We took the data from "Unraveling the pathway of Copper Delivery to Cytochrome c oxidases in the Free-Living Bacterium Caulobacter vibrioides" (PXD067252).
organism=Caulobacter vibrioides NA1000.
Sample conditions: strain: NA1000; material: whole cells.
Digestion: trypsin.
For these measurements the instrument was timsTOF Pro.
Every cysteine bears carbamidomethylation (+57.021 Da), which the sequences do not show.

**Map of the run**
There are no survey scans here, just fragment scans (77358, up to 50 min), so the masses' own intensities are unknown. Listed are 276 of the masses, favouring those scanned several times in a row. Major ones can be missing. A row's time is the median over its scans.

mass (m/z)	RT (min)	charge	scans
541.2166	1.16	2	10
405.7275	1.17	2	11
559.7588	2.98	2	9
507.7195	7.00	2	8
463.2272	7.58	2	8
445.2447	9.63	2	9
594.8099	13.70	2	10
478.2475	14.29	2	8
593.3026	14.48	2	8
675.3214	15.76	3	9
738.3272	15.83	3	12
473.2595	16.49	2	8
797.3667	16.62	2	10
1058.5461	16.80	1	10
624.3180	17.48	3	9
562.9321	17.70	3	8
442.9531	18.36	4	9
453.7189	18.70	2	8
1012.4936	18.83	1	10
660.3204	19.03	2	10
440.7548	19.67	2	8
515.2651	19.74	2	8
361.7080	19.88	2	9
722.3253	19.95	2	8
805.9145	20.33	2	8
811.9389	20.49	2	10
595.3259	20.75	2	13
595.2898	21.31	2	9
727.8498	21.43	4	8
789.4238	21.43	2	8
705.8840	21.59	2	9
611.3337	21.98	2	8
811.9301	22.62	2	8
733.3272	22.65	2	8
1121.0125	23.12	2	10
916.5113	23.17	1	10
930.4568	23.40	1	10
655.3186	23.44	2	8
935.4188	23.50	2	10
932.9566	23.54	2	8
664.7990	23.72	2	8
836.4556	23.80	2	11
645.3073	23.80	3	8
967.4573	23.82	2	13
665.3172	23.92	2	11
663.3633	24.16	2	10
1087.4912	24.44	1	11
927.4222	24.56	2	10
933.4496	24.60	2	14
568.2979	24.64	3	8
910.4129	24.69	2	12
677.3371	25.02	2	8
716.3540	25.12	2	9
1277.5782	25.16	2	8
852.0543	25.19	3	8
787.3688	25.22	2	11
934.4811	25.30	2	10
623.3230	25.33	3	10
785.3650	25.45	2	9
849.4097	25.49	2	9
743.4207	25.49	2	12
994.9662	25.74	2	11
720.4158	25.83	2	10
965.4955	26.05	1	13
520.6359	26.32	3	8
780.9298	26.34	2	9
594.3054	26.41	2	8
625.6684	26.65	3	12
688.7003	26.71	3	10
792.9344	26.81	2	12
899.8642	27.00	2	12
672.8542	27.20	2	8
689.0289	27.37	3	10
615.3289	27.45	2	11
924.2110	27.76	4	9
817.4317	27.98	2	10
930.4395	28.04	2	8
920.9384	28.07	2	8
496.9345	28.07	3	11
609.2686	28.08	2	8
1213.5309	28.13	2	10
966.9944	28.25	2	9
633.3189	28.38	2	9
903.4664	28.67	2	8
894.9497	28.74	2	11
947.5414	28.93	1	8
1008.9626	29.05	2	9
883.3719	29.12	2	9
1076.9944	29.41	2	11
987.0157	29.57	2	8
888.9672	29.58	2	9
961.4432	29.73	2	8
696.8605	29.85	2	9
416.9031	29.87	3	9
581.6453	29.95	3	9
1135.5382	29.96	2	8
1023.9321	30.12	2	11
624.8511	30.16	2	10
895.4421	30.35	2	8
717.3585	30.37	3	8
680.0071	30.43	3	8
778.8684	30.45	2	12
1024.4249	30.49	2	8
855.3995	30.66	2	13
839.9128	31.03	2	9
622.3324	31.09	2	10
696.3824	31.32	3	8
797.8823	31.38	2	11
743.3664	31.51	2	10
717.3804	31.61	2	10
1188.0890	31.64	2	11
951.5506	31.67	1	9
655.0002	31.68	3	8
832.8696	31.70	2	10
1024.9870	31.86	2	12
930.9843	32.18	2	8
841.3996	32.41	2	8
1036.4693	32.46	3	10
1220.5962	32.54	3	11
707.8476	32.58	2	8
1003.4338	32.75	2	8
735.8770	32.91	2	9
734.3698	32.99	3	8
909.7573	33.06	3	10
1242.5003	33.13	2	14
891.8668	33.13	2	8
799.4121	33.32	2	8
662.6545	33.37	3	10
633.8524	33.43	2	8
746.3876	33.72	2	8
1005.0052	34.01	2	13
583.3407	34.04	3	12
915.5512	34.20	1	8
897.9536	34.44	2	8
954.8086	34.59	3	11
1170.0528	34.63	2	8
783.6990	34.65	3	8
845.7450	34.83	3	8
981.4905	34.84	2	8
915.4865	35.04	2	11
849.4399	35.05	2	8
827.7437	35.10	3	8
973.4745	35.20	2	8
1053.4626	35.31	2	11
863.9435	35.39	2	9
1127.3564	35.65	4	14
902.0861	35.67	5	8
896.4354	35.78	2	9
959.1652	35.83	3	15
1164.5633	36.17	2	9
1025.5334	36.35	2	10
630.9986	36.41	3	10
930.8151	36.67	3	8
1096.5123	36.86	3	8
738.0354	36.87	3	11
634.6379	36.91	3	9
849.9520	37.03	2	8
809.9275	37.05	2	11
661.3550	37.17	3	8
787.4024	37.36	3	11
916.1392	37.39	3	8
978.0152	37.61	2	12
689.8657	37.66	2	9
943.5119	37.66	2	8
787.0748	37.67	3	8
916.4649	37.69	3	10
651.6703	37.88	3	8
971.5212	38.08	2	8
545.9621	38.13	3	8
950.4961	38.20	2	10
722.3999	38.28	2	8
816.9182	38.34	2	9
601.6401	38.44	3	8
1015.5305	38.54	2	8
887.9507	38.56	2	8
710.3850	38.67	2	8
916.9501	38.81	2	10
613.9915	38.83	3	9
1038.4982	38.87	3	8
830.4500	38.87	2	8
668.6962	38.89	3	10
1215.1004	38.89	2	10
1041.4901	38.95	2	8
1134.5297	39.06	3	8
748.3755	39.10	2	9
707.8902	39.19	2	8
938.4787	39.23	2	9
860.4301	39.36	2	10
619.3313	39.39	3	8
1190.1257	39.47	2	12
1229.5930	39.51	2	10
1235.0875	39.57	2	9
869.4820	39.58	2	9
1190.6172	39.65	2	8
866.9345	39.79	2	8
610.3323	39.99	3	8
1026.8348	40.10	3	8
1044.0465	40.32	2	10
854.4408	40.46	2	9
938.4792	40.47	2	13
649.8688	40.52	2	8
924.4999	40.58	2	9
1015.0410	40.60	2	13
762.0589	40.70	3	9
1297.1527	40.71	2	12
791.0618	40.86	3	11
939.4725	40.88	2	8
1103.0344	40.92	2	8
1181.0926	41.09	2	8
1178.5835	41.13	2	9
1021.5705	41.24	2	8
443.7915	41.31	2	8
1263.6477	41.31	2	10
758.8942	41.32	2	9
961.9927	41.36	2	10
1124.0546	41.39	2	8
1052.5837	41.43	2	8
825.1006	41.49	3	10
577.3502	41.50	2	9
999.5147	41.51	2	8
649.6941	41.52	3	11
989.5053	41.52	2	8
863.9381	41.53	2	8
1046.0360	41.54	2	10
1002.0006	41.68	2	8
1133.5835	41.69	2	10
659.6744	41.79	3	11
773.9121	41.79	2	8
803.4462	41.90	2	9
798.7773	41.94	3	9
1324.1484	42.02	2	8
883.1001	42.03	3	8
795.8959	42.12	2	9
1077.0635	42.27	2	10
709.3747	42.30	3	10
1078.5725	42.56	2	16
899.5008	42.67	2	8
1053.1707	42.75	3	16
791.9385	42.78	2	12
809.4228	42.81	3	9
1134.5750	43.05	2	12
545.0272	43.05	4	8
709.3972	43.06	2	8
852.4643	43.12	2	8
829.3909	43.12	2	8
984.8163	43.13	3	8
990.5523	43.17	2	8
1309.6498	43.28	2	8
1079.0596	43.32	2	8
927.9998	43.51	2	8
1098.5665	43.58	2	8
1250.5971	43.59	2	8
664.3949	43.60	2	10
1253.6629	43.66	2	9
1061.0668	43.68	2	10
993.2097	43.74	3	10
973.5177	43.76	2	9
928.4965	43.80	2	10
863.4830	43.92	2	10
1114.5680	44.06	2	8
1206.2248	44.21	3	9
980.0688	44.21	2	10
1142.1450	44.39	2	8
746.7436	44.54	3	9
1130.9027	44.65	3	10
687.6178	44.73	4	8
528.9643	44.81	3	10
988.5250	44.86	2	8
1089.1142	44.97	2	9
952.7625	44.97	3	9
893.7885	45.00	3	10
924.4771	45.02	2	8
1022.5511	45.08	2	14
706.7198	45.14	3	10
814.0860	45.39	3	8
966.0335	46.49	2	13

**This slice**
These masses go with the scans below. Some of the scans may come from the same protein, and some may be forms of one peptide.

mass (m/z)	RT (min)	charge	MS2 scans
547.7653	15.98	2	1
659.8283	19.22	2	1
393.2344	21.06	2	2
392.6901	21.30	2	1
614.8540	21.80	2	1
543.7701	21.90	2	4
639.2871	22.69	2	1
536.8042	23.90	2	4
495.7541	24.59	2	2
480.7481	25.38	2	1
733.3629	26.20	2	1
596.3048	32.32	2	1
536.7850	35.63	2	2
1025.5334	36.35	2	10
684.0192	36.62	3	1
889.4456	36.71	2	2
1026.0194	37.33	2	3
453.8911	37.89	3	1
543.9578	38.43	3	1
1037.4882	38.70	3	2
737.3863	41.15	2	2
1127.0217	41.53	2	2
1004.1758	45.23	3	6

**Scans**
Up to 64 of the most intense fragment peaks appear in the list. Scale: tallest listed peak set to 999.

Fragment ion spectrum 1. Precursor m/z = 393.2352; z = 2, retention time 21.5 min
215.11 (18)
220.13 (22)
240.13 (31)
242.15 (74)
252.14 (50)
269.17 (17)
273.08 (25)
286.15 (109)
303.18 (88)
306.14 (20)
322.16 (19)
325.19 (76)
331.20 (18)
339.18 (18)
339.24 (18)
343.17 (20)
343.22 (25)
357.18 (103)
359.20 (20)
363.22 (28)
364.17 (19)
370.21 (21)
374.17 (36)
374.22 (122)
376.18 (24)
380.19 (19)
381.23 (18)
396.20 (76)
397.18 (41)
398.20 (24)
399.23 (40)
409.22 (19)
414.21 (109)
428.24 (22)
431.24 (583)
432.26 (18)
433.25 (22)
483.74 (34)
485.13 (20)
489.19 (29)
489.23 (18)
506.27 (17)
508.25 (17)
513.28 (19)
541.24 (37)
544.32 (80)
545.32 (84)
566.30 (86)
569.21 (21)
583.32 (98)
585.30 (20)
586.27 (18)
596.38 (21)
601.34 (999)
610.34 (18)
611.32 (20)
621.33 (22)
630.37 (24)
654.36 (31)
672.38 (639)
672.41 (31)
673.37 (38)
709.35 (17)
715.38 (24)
Ranking: {"LAGLGAGAR": "99%"}
From: Pilus assembly protein CpaD (cpaD, A0A0H3CB87)
Peak labels: 242.15 b(3), 286.15 y(3)-17, 303.18 y(3), 357.18 y(4)-17, 374.22 y(4), 414.21 y(5)-17, 431.24 y(5), 544.32 y(6), 601.34 y(7), 672.38 y(8)

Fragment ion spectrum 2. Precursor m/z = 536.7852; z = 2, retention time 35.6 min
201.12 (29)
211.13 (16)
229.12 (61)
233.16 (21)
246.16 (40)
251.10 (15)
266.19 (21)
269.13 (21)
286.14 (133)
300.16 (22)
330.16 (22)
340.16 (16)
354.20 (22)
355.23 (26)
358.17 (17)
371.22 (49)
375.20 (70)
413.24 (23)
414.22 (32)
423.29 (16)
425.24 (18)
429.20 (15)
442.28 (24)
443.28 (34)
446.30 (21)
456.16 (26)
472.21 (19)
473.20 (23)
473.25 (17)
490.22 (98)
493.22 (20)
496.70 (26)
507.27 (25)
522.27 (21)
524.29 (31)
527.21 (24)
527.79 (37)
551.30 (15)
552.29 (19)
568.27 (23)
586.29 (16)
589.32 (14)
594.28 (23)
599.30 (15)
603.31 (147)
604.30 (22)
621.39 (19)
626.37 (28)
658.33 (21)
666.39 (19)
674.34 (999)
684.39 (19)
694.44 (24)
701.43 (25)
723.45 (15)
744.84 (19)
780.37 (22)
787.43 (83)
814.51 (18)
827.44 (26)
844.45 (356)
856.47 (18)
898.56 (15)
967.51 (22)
Ranking: {"DLGIALDEAR": "99%"}
From: 3-hydroxyisobutyrate dehydrogenase (CCNA_01645, A0A0H3C9X7)
Peak labels: 201.12 a(2), 229.12 b(2), 246.16 y(2), 286.14 b(3), 300.16 internal ALD, 358.17 y(3)-17, 375.20 y(3), 429.20 internal ALDE, 473.20 y(4)-17, 490.22 y(4), 586.29 y(5)-17, 603.31 y(5), 674.34 y(6), 787.43 y(7), 844.45 y(8)

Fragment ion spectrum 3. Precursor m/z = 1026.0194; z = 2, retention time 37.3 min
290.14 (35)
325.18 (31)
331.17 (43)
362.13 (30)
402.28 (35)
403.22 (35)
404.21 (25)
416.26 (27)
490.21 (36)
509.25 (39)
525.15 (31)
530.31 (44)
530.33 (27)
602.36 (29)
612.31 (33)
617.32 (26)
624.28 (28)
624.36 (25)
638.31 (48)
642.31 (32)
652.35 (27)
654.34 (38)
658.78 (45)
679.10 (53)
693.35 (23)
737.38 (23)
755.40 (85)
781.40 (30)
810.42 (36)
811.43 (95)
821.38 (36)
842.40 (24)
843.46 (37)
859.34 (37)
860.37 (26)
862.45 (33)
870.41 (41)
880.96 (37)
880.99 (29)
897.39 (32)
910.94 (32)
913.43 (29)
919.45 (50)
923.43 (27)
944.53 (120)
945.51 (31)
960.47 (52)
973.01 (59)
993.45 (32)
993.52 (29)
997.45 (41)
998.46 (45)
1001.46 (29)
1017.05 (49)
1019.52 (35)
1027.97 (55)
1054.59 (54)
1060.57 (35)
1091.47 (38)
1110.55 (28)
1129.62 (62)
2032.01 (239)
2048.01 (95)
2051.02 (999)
Ranking: {"LSETPGAVSVISQ[Deamidated]ESYINR": "35%", "LSETPGAVSVISQESYIN[Deamidated]R": "5%"}
Localization is not certain.
From: TonB dependent receptor (CCNA_03615, A0A0H3CDK2), if the peptide is right
Peak labels (best match): 638.31 b(7)-18, 652.35 y(5), 737.38 b(8)-18, 755.40 b(8), 781.40 y(6), 960.47 y(18)-18^2, 997.45 y(8), 998.46 y(8) M+1, 1054.59 b(11), 1110.55 y(9)

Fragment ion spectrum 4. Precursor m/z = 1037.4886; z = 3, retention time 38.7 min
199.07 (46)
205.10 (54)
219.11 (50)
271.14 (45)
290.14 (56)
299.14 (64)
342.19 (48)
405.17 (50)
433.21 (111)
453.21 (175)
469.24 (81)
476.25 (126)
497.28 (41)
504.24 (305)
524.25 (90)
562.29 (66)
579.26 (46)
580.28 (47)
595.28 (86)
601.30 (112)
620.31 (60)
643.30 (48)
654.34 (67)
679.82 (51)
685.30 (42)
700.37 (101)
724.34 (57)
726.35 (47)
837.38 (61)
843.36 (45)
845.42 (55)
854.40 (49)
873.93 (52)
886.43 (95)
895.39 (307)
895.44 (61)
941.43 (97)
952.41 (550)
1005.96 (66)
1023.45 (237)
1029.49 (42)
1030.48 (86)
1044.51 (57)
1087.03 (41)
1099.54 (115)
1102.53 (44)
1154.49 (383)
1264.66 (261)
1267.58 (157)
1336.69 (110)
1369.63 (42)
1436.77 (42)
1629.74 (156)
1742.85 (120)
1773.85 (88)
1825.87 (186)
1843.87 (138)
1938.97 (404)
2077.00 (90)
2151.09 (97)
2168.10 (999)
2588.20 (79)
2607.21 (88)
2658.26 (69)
Ranking: {"AFVDAPVSGGQAGAESGQLTIMAGGDQAAYDR": "99%"}
From: 3-hydroxyisobutyrate dehydrogenase (CCNA_01645, A0A0H3C9X7)
Peak labels: 219.11 b(2), 271.14 internal QAA, 290.14 y(2), 433.21 b(4), 453.21 y(3), 476.25 a(5), 504.24 b(5), 524.25 y(4), 595.28 y(5), 601.30 b(6), 700.37 b(7), 895.39 y(8), 952.41 y(9), 1005.96 y(20)^2, 1023.45 y(10), 1029.49 b(11), 1154.49 y(11), 1267.58 y(12), 1629.74 b(18), 1742.85 b(19), 1825.87 b(20)-18, 1843.87 b(20), 1938.97 b(21)-18, 2607.21 y(27), 2658.26 b(29)

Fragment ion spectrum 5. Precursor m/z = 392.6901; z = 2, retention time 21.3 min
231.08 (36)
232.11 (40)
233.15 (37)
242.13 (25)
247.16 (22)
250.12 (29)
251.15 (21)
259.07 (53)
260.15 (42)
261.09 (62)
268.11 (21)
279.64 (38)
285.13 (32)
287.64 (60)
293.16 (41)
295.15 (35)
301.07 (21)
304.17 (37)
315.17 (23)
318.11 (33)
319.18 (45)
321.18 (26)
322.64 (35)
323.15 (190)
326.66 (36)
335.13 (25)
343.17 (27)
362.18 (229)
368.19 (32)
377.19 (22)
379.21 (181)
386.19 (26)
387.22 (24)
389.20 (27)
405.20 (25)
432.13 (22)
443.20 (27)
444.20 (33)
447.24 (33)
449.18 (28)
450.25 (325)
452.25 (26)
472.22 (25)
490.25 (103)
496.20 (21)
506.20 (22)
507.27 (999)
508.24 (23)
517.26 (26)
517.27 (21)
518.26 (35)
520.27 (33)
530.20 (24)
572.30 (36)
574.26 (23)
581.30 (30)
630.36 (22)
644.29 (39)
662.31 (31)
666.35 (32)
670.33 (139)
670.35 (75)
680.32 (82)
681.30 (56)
Ranking: {"NYGAFGR": "99%"}
From: TonB dependent receptor (CCNA_03615, A0A0H3CDK2)
Peak labels: 250.12 a(2), 261.09 b(2)-17, 318.11 b(3)-17, 362.18 y(3)-17, 379.21 y(3), 450.25 y(4), 490.25 y(5)-17, 507.27 y(5), 670.33 y(6)

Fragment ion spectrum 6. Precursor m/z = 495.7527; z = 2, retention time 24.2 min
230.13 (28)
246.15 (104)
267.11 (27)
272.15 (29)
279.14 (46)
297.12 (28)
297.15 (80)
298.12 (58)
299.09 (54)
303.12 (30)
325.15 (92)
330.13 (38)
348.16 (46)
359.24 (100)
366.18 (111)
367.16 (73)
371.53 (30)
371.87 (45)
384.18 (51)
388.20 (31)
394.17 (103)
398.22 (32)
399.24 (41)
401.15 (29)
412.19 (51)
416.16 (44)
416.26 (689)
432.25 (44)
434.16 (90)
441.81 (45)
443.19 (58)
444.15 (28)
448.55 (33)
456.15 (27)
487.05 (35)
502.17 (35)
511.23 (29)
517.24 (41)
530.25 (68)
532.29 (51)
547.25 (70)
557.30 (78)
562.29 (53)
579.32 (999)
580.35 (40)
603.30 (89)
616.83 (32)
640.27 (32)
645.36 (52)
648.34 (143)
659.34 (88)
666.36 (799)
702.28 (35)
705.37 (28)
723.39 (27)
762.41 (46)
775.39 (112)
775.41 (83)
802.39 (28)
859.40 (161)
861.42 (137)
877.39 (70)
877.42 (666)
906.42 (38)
Ranking: {"LD[Dehydrated]GGSYGLAR": "40%", "ID[Dehydrated]GGSYGLAR": "40%", "LDGGS[Dehydrated]YGLAR": "10%"}
From: TonB dependent receptor (CCNA_03615, A0A0H3CDK2)
Peak labels (best match): 246.15 y(2), 297.15 a(4), 325.15 b(4), 359.24 y(3), 394.17 b(5)-18, 399.24 y(4)-17, 412.19 b(5), 416.26 y(4), 562.29 y(5)-17, 579.32 y(5), 648.34 y(6)-18, 666.36 y(6), 705.37 y(7)-18, 723.39 y(7), 859.40 y(9)-18, 877.42 y(9)

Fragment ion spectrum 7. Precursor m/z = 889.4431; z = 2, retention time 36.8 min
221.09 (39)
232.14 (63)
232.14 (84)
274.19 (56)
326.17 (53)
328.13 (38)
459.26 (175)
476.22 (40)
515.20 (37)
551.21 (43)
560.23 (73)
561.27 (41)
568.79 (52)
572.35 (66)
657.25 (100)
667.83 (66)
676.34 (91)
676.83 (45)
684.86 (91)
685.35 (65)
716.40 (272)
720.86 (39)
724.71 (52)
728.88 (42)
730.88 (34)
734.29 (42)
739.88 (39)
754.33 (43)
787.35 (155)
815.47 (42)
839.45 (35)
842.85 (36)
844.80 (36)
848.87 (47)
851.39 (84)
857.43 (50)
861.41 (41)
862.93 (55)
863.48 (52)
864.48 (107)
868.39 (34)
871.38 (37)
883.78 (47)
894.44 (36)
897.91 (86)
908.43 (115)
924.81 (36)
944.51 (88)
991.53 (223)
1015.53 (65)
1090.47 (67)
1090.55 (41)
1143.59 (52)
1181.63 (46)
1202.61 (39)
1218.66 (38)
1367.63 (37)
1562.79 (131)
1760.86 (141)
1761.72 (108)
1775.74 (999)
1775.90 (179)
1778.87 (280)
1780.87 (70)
Ranking: {"SQSQ[Deamidated]QNIQFGSLNIGR": "50%", "SQSQQ[Deamidated]NIQFGSLNIGR": "45%"}
Localization is not certain.
From: TonB dependent receptor (CCNA_03615, A0A0H3CDK2)
Peak labels (best match): 232.14 y(2), 459.26 y(4), 560.23 b(5), 572.35 y(5), 657.25 b(6)-17, 716.40 y(7), 787.35 b(7), 863.48 y(8), 991.53 y(9), 1218.66 y(11), 1562.79 y(14)

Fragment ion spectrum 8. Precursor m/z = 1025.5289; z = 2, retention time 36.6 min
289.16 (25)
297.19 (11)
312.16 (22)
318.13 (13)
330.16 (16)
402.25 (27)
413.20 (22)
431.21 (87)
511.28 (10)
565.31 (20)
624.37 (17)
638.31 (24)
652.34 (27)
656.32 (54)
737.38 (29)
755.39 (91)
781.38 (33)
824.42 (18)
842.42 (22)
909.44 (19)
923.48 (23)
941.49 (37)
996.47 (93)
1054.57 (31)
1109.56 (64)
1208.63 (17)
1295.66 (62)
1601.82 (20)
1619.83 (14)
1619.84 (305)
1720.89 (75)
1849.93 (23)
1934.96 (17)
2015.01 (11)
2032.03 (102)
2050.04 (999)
Ranking: {"LSETPGAVSVISQESYINR": "99%"}
From: TonB dependent receptor (CCNA_03615, A0A0H3CDK2)
Peak labels: 289.16 y(2), 312.16 b(3)-18, 318.13 internal SET, 330.16 b(3), 402.25 y(3), 413.20 b(4)-18, 431.21 b(4), 511.28 internal PGAVSV, 565.31 y(4), 638.31 b(7)-18, 652.34 y(5), 656.32 b(7), 737.38 b(8)-18, 755.39 b(8), 781.38 y(6), 824.42 b(9)-18, 842.42 b(9), 909.44 y(7), 923.48 b(10)-18, 941.49 b(10), 996.47 y(8), 1054.57 b(11), 1109.56 y(9), 1208.63 y(10), 1295.66 y(11), 1601.82 y(15)-18, 1619.84 y(15), 1720.89 y(16), 1849.93 y(17), 2050.04 prec

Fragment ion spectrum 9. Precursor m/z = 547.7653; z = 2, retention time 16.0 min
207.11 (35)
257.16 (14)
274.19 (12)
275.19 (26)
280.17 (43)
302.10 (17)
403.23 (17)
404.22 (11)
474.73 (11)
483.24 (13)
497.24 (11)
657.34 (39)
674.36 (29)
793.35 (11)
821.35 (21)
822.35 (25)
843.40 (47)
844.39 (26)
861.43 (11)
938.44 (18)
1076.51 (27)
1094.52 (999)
Ranking: {"SFGEDREVR": "99%"}
From: TonB dependent receptor (CCNA_03615, A0A0H3CDK2)
Peak labels: 207.11 a(2), 257.16 y(2)-17, 274.19 y(2), 280.17 y(4)^2, 403.23 y(3), 657.34 y(5)-17, 674.36 y(5), 793.35 a(7), 821.35 b(7), 843.40 y(7)-17, 1094.52 prec

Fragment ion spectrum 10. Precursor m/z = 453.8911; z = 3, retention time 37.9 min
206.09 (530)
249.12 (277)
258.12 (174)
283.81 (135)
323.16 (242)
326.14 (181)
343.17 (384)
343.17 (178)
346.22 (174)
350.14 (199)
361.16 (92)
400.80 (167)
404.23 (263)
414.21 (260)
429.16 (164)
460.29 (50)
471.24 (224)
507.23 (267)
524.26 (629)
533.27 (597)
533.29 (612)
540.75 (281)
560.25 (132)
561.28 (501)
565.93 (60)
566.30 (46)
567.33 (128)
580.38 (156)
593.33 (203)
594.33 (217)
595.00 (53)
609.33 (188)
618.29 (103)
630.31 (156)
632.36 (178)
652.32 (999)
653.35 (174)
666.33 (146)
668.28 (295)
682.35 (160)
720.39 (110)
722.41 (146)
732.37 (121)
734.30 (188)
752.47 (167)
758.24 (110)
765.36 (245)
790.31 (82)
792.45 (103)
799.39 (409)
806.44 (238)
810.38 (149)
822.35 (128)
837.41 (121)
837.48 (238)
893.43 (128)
Ranking: {"RADAFFGAWYR": "99%"}
From: TonB dependent receptor (CCNA_03615, A0A0H3CDK2)
Peak labels: 343.17 b(3), 414.21 b(4), 507.23 y(3)-17, 524.26 y(3), 533.29 a(5), 561.28 b(5), 652.32 y(5), 765.36 b(7), 799.39 y(6)

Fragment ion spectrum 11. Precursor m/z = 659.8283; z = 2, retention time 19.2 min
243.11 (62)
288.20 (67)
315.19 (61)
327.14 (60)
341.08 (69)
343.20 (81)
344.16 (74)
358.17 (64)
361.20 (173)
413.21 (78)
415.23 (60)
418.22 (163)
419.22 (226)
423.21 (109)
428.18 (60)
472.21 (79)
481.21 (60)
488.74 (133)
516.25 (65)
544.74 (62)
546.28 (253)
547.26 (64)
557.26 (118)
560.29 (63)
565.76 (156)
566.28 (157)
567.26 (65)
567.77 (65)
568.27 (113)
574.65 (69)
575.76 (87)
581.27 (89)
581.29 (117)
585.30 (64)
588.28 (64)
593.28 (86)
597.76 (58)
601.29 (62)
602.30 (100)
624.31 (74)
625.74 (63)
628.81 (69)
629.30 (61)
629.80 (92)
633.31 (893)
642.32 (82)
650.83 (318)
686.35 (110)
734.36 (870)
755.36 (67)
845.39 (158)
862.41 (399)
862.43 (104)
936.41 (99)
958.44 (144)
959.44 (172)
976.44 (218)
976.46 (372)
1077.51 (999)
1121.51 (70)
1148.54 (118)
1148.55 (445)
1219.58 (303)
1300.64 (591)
Ranking: {"VAATNQTSQGWR": "99%"}
From: TonB dependent receptor (CCNA_03615, A0A0H3CDK2)
Peak labels: 243.11 internal NQ, 343.20 b(4), 344.16 internal TNQ, 361.20 y(2), 418.22 y(3), 488.74 y(8)^2, 546.28 y(4), 565.76 y(10)-18^2, 568.27 b(6)-17, 585.30 b(6), 601.29 y(11)-18^2, 633.31 y(5), 650.83 prec-18^2, 686.35 b(7), 734.36 y(6), 755.36 b(8)-18, 845.39 y(7)-17, 862.41 y(7), 958.44 b(10), 959.44 y(8)-17, 976.46 y(8), 1077.51 y(9), 1148.55 y(10), 1219.58 y(11)

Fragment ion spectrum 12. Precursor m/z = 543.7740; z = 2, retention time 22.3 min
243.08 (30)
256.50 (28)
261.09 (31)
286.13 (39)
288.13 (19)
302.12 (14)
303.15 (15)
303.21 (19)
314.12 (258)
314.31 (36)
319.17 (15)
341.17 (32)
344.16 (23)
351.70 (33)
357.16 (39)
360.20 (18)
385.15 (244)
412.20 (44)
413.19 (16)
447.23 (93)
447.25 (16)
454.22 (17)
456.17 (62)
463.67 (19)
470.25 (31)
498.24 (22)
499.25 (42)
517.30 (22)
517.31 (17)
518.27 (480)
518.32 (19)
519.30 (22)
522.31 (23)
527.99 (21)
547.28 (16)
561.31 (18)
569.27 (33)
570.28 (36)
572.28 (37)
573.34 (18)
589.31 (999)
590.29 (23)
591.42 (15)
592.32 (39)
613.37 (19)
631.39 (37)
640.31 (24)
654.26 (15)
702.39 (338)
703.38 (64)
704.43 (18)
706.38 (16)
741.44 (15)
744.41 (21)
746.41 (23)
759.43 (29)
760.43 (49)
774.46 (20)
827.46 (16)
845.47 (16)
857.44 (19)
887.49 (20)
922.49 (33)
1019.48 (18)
Ranking: {"[Glu->pyro-Glu]-EMAALAAQSGR": "75%"}
From: 3-hydroxyisobutyrate dehydrogenase (CCNA_01645, A0A0H3C9X7), if the peptide is right
Peak labels: 243.08 b(2), 314.12 b(3), 319.17 y(3), 344.16 internal AQSG, 351.70 y(7)^2, 357.16 a(4), 385.15 b(4), 447.23 y(4), 470.25 a(5), 498.24 b(5), 518.27 y(5), 569.27 b(6), 572.28 y(6)-17, 589.31 y(6), 640.31 b(7), 702.39 y(7)

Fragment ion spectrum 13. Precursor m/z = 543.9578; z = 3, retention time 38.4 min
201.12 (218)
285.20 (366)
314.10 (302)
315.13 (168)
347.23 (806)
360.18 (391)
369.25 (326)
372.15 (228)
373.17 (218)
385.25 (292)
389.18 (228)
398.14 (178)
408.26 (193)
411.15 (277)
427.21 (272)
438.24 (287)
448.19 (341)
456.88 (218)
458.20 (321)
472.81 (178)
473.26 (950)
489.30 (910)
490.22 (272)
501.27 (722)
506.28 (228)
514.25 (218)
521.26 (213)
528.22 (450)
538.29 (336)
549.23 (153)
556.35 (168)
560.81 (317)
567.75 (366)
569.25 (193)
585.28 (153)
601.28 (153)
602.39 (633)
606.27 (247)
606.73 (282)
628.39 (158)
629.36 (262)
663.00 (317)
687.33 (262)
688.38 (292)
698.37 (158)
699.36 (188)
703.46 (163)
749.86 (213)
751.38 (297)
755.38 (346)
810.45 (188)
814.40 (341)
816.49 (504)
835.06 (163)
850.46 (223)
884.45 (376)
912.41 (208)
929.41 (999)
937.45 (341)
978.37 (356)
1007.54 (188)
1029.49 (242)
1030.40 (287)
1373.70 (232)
Ranking: {"RACLPTDDVLAAISK": "99%"}
From: 3-hydroxyisobutyrate dehydrogenase (CCNA_01645, A0A0H3C9X7)
Peak labels: 201.12 y(4)-17^2, 347.23 y(3), 360.18 a(3), 369.25 internal LAAI, 489.30 y(5), 501.27 b(4), 538.29 prec-17^3, 602.39 y(6), 699.36 b(6), 814.40 b(7), 816.49 y(8), 929.41 b(8)

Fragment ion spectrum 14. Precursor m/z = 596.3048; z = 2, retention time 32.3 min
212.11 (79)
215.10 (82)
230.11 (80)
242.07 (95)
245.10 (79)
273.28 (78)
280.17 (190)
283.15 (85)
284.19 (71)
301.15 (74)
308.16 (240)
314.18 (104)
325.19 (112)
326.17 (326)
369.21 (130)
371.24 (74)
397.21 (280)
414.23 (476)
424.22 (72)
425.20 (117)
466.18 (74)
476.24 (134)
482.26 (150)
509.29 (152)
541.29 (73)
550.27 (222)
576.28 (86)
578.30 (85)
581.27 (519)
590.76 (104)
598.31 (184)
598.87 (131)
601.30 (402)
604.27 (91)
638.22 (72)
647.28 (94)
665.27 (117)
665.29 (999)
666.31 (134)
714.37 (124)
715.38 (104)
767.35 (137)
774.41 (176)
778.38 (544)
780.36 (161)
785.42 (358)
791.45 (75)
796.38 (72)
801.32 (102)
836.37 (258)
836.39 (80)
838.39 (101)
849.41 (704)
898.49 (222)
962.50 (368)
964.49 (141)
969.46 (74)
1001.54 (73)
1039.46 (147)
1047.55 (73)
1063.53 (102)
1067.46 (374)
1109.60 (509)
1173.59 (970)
Ranking: {"QTLALDDM[Oxidation]LR": "99%"}
From: TonB dependent receptor (CCNA_03615, A0A0H3CDK2)
Peak labels: 212.11 b(2)-18, 230.11 b(2), 325.19 b(3)-18, 326.17 b(3)-17, 371.24 y(3)-64, 397.21 b(4)-17, 414.23 b(4), 425.20 y(7)^2, 550.27 y(4), 601.30 y(5)-64, 647.28 y(5)-18, 665.29 y(5), 714.37 y(6)-64, 778.38 y(6), 785.42 y(7)-64, 849.41 y(7), 898.49 y(8)-64, 962.50 y(8), 1063.53 y(9)

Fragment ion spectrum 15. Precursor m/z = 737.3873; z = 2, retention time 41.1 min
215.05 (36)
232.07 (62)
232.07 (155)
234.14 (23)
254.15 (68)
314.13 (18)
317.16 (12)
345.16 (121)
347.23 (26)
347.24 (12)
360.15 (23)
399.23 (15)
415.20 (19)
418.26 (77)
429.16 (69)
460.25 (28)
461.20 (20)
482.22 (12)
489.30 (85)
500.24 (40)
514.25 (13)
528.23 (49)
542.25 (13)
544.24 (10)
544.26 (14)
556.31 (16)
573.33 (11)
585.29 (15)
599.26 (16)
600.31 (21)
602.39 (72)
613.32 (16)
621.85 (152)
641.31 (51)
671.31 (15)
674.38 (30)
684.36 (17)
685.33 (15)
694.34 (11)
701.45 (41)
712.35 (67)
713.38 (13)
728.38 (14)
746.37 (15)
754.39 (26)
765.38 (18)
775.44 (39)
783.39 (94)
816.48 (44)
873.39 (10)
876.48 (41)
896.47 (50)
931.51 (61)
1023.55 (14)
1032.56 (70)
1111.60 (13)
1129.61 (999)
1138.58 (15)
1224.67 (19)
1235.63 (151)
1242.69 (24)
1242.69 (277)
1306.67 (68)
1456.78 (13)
Against scan 13, the neutral mass is about 156.09 Da lighter. The peaks in common include scan 13's y(3), y(5), y(6) and y(8).
Ranking: {"ACLPTDDVLAAISK": "99%"}
From: 3-hydroxyisobutyrate dehydrogenase (CCNA_01645, A0A0H3C9X7)
Peak labels: 232.07 b(2), 234.14 y(2), 314.13 internal PTD, 317.16 a(3), 345.16 b(3), 347.23 y(3), 399.23 internal DVLA, 418.26 y(4), 429.16 internal PTDD, 489.30 y(5), 528.23 internal PTDDV, 602.39 y(6), 621.85 y(12)^2, 641.31 internal PTDDVL, 701.45 y(7), 728.38 prec-18^2, 816.48 y(8), 931.51 y(9), 1032.56 y(10), 1111.60 y(11)-18, 1129.61 y(11), 1224.67 y(12)-18, 1242.69 y(12)

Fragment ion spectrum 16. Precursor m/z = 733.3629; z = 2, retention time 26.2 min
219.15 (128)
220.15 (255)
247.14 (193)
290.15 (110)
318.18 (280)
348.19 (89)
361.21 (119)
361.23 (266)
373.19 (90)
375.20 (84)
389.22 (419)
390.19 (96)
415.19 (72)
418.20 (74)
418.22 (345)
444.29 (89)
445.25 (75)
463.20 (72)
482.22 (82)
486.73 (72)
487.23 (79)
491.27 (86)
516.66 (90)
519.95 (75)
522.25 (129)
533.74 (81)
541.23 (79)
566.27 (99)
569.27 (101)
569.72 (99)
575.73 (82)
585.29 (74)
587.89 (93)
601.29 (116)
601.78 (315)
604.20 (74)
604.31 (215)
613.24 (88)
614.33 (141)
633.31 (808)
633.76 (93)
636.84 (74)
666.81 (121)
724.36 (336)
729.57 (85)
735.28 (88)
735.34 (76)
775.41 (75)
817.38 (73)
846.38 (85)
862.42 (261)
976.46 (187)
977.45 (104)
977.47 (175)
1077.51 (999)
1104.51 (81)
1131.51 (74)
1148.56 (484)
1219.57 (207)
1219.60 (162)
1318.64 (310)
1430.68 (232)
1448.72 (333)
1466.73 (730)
Against scan 11, this peptide measures about 147.07 Da heavier. The peaks in common include scan 11's y(2), y(3), y(5), y(7), y(8), y(9), y(10) and y(11).
Ranking: {"FVAATNQTSQGWR": "99%"}
From: TonB dependent receptor (CCNA_03615, A0A0H3CDK2)
Peak labels: 219.15 a(2), 247.14 b(2), 318.18 b(3), 361.21 y(2), 389.22 b(4), 415.19 internal ATNQ, 418.22 y(3), 566.27 y(10)-17^2, 601.29 y(11)-18^2, 601.78 y(11)-17^2, 604.31 b(6), 633.31 y(5), 724.36 prec-18^2, 862.42 y(7), 976.46 y(8), 1077.51 y(9), 1131.51 y(10)-17, 1148.56 y(10), 1219.57 y(11), 1318.64 y(12)

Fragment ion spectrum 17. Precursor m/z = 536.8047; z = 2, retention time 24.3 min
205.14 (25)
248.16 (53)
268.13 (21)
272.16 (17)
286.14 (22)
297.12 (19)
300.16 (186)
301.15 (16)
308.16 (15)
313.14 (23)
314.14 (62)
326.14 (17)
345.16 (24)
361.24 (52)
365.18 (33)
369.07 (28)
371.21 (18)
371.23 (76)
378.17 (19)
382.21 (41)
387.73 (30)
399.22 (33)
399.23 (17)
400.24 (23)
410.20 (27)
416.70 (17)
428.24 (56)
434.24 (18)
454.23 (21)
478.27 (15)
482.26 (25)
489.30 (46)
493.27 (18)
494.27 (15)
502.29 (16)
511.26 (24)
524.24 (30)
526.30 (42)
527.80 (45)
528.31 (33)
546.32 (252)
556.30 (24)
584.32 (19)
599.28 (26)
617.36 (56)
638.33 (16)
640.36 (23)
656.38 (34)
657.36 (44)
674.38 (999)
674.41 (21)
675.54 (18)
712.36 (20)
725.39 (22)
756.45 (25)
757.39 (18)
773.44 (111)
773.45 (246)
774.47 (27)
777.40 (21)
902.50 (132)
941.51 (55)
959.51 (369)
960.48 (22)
Ranking: {"IGEVGAGQLTK": "99%"}
From: 3-hydroxyisobutyrate dehydrogenase (CCNA_01645, A0A0H3C9X7)
Peak labels: 248.16 y(2), 272.16 a(3), 300.16 b(3), 314.14 internal GAGQ, 361.24 y(3), 371.23 a(4), 399.22 b(4), 489.30 y(4), 527.80 prec-18^2, 528.31 y(5)-18, 546.32 y(5), 617.36 y(6), 656.38 y(7)-18, 657.36 y(7)-17, 674.38 y(7), 712.36 b(8), 773.45 y(8), 902.50 y(9), 941.51 y(10)-18, 959.51 y(10)

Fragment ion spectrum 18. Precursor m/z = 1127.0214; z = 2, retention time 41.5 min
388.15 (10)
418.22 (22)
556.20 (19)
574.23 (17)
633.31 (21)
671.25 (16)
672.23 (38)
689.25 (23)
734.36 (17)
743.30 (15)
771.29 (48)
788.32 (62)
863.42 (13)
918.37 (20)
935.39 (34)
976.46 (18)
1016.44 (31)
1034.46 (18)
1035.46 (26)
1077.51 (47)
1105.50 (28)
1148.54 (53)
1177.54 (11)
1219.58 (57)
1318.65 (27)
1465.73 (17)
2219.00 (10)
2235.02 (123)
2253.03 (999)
Against scan 16, this peptide measures about 787.32 Da heavier. The peaks in common include that scan's y(3), y(5), y(8), y(9), y(10), y(11) and y(12). Moved by the same mass: that scan's b(2) to 1034.46 (b(9) here), b(3) to 1105.50 (b(10) here).
Ranking: {"QSGDWDVFVAATNQTSQGWR": "99%"}
From: TonB dependent receptor (CCNA_03615, A0A0H3CDK2)
Peak labels: 388.15 b(4), 418.22 y(3), 574.23 b(5), 633.31 y(5), 671.25 b(6)-18, 672.23 b(6)-17, 689.25 b(6), 734.36 y(6), 771.29 b(7)-17, 788.32 b(7), 918.37 b(8)-17, 935.39 b(8), 976.46 y(8), 1016.44 b(9)-18, 1034.46 b(9), 1077.51 y(9), 1105.50 b(10), 1148.54 y(10), 1219.58 y(11), 1318.65 y(12), 1465.73 y(13), 2253.03 prec

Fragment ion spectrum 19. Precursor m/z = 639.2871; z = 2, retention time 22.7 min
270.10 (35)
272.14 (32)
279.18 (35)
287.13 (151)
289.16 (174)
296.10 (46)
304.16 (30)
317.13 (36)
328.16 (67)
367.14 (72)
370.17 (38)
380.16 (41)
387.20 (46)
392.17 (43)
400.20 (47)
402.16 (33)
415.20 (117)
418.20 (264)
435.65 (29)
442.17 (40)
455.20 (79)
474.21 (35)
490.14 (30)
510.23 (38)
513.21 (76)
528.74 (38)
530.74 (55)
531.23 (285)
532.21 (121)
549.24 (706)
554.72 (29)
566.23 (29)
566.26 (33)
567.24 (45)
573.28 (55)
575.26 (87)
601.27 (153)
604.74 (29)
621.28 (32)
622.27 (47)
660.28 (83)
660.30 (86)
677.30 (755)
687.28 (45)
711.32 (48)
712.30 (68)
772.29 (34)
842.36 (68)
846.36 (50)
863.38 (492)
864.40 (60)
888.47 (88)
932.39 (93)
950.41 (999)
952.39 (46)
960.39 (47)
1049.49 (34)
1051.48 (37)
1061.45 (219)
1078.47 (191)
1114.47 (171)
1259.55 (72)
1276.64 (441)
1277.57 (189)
Ranking: {"GAAQSWQMENR": "99%"}
From: 3-hydroxyisobutyrate dehydrogenase (CCNA_01645, A0A0H3C9X7)
Peak labels: 272.14 y(2)-17, 289.16 y(2), 328.16 b(4), 387.20 a(5), 400.20 y(3)-18, 415.20 b(5), 418.20 y(3), 530.74 y(8)-18^2, 531.23 y(4)-18, 549.24 y(4), 573.28 a(6), 575.26 y(9)^2, 601.27 b(6), 660.28 y(5)-17, 677.30 y(5), 711.32 b(7)-18, 712.30 b(7)-17, 842.36 b(8)-18, 846.36 y(6)-17, 863.38 y(6), 932.39 y(7)-18, 950.41 y(7), 1061.45 y(8)-17, 1078.47 y(8), 1277.57 prec

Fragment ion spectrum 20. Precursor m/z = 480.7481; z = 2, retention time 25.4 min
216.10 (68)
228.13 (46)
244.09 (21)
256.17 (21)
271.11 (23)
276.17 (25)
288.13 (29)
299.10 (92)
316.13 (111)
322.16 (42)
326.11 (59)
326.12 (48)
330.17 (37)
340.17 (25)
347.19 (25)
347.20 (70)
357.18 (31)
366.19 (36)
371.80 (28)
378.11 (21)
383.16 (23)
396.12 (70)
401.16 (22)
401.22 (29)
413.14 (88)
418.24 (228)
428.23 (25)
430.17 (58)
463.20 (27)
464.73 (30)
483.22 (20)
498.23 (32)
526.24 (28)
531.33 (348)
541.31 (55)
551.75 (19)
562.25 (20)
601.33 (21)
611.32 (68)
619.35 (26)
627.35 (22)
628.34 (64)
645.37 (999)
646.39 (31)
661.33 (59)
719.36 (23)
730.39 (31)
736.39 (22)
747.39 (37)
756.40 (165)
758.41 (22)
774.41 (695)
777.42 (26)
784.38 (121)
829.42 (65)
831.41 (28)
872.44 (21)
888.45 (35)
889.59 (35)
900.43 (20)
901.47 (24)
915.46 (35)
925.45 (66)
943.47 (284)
Ranking: {"WENLAATR": "99%"}
From: Pilus assembly protein CpaD (cpaD, A0A0H3CB87)
Peak labels: 216.10 internal EN-28, 228.13 internal NL, 244.09 internal EN, 256.17 internal LAA, 276.17 y(2), 288.13 a(2), 316.13 b(2), 330.17 y(3)-17, 347.20 y(3), 357.18 internal ENL, 401.22 y(4)-17, 413.14 b(3)-17, 418.24 y(4), 430.17 b(3), 531.33 y(5), 628.34 y(6)-17, 645.37 y(6), 756.40 y(7)-18, 774.41 y(7)

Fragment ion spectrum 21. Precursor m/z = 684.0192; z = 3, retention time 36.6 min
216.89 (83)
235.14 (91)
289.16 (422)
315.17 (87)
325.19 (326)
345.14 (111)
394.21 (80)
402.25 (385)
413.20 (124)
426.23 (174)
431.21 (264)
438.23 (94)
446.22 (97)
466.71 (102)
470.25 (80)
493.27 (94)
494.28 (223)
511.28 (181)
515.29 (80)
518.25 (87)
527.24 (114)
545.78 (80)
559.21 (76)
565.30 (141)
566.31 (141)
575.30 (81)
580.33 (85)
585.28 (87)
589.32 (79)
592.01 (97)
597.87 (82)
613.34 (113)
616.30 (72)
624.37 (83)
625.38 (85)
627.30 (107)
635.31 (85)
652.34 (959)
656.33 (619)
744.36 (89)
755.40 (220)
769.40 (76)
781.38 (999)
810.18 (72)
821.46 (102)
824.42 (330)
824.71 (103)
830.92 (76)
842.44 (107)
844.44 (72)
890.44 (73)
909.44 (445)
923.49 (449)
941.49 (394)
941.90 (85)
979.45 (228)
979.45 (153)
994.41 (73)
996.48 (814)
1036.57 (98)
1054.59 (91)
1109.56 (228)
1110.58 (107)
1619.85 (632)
Same neutral mass as scan 8, in a different charge state and at about the same time. The peaks in common include that scan's y(3), y(4), y(5), y(6), y(7), y(8), y(9) and y(15).
Ranking: {"LSETPGAVSVISQESYINR": "99%"}
From: TonB dependent receptor (CCNA_03615, A0A0H3CDK2)
Peak labels: 289.16 y(2), 315.17 internal GAVS, 325.19 internal PGAV, 402.25 y(3), 413.20 b(4)-18, 431.21 b(4), 446.22 y(7)-18^2, 565.30 y(4), 585.28 b(6), 635.31 y(5)-17, 652.34 y(5), 656.33 b(7), 755.40 b(8), 781.38 y(6), 824.42 b(9)-18, 842.44 b(9), 909.44 y(7), 923.49 b(10)-18, 941.49 b(10), 979.45 y(8)-17, 996.48 y(8), 1036.57 b(11)-18, 1054.59 b(11), 1109.56 y(9), 1619.85 y(15)

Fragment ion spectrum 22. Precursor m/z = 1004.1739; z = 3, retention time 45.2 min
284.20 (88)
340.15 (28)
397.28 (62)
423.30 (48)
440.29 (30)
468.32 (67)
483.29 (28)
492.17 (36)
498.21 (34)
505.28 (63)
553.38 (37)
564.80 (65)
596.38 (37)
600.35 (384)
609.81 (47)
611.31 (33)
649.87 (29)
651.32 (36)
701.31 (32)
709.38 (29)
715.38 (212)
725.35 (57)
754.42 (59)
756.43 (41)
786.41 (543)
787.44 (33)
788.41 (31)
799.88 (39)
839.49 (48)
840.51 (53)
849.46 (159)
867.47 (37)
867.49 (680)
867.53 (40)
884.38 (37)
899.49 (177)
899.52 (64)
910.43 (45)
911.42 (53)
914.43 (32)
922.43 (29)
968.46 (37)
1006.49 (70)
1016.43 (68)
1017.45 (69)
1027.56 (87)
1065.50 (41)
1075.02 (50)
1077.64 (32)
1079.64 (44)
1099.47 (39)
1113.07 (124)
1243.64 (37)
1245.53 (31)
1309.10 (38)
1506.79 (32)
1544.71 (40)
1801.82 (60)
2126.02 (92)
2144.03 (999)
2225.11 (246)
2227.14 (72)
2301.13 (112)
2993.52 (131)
Ranking: {"GLLIAQDGVPLNEADGFGDTQIADPLNTR": "99%"}
From: TonB dependent receptor (CCNA_03615, A0A0H3CDK2)
Peak labels: 284.20 b(3), 397.28 b(4), 468.32 b(5), 505.28 y(9)-18^2, 564.80 y(10)^2, 596.38 b(6), 600.35 y(5), 715.38 y(6), 786.41 y(7), 867.49 b(9), 899.49 y(8), 910.43 y(17)^2, 1027.56 y(9), 1077.64 b(11), 1113.07 y(21)-18^2, 1243.64 y(11), 1506.79 b(15), 1801.82 y(17)-18, 2126.02 y(20)-18, 2144.03 y(20), 2225.11 b(22)

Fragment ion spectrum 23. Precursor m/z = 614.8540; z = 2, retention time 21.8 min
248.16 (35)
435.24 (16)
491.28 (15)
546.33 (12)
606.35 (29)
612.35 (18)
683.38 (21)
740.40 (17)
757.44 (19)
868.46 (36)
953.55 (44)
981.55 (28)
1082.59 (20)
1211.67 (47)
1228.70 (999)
Against scan 17, this peptide measures about 156.10 Da heavier. Recurring here: that scan's y(2) and y(5). Moved by the same mass: scan 17's b(8) to 868.46 (b(9) here).
Ranking: {"RIGEVGAGQLTK": "99%"}
From: 3-hydroxyisobutyrate dehydrogenase (CCNA_01645, A0A0H3C9X7)
Peak labels: 248.16 y(2), 491.28 b(10)^2, 546.33 y(5), 606.35 prec-17^2, 612.35 b(6), 683.38 b(7), 740.40 b(8), 868.46 b(9), 953.55 a(10), 981.55 b(10), 1082.59 b(11), 1228.70 prec

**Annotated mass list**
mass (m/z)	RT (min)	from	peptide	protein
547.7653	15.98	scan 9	SFGEDREVR	TonB dependent receptor (A0A0H3CDK2)
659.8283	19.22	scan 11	VAATNQTSQGWR	TonB dependent receptor (A0A0H3CDK2)
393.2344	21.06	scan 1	LAGLGAGAR	cpaD
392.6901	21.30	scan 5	NYGAFGR	TonB dependent receptor (A0A0H3CDK2)
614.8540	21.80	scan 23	RIGEVGAGQLTK	3-hydroxyisobutyrate dehydrogenase (A0A0H3C9X7)
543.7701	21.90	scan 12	[Glu->pyro-Glu]-EMAALAAQSGR (uncertain)	3-hydroxyisobutyrate dehydrogenase (A0A0H3C9X7), if the peptide is right
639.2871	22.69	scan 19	GAAQSWQMENR	3-hydroxyisobutyrate dehydrogenase (A0A0H3C9X7)
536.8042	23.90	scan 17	IGEVGAGQLTK	3-hydroxyisobutyrate dehydrogenase (A0A0H3C9X7)
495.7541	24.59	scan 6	LD[Dehydrated]GGSYGLAR (site uncertain)	TonB dependent receptor (A0A0H3CDK2)
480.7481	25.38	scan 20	WENLAATR	cpaD
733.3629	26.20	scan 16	FVAATNQTSQGWR	TonB dependent receptor (A0A0H3CDK2)
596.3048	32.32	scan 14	QTLALDDM[Oxidation]LR	TonB dependent receptor (A0A0H3CDK2)
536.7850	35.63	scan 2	DLGIALDEAR	3-hydroxyisobutyrate dehydrogenase (A0A0H3C9X7)
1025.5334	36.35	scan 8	LSETPGAVSVISQESYINR	TonB dependent receptor (A0A0H3CDK2)
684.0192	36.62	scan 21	LSETPGAVSVISQESYINR	TonB dependent receptor (A0A0H3CDK2)
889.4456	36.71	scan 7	SQSQ[Deamidated]QNIQFGSLNIGR (site uncertain)	TonB dependent receptor (A0A0H3CDK2)
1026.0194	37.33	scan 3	LSETPGAVSVISQ[Deamidated]ESYINR (only a guess)	TonB dependent receptor (A0A0H3CDK2), if the peptide is right
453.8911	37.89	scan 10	RADAFFGAWYR	TonB dependent receptor (A0A0H3CDK2)
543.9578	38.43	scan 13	RACLPTDDVLAAISK	3-hydroxyisobutyrate dehydrogenase (A0A0H3C9X7)
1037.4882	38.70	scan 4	AFVDAPVSGGQAGAESGQLTIMAGGDQAAYDR	3-hydroxyisobutyrate dehydrogenase (A0A0H3C9X7)
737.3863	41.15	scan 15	ACLPTDDVLAAISK	3-hydroxyisobutyrate dehydrogenase (A0A0H3C9X7)
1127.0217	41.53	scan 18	QSGDWDVFVAATNQTSQGWR	TonB dependent receptor (A0A0H3CDK2)
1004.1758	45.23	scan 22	GLLIAQDGVPLNEADGFGDTQIADPLNTR	TonB dependent receptor (A0A0H3CDK2)

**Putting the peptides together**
- Scans 1 and 20: 2 peptides of Pilus assembly protein CpaD (cpaD, A0A0H3CB87). These scans cover residues 106-114 and 148-155 of its 225 residues.
- Scans 2, 4, 13, 15, 17, 19 and 23: 7 peptides of 3-hydroxyisobutyrate dehydrogenase (CCNA_01645, A0A0H3C9X7). These scans cover residues 112-143, 157-168, 191-216 and 237-246 of its 286 residues. Scan 12 may belong here too.
- Scans 5, 6, 7, 8, 9, 10, 11, 14, 16, 18, 21 and 22: 11 peptides of TonB dependent receptor (CCNA_03615, A0A0H3CDK2). These scans cover residues 59-87, 119-147, 187-196, 204-248, 333-339 and 350-360 of its 686 residues. Scan 3 may belong here too.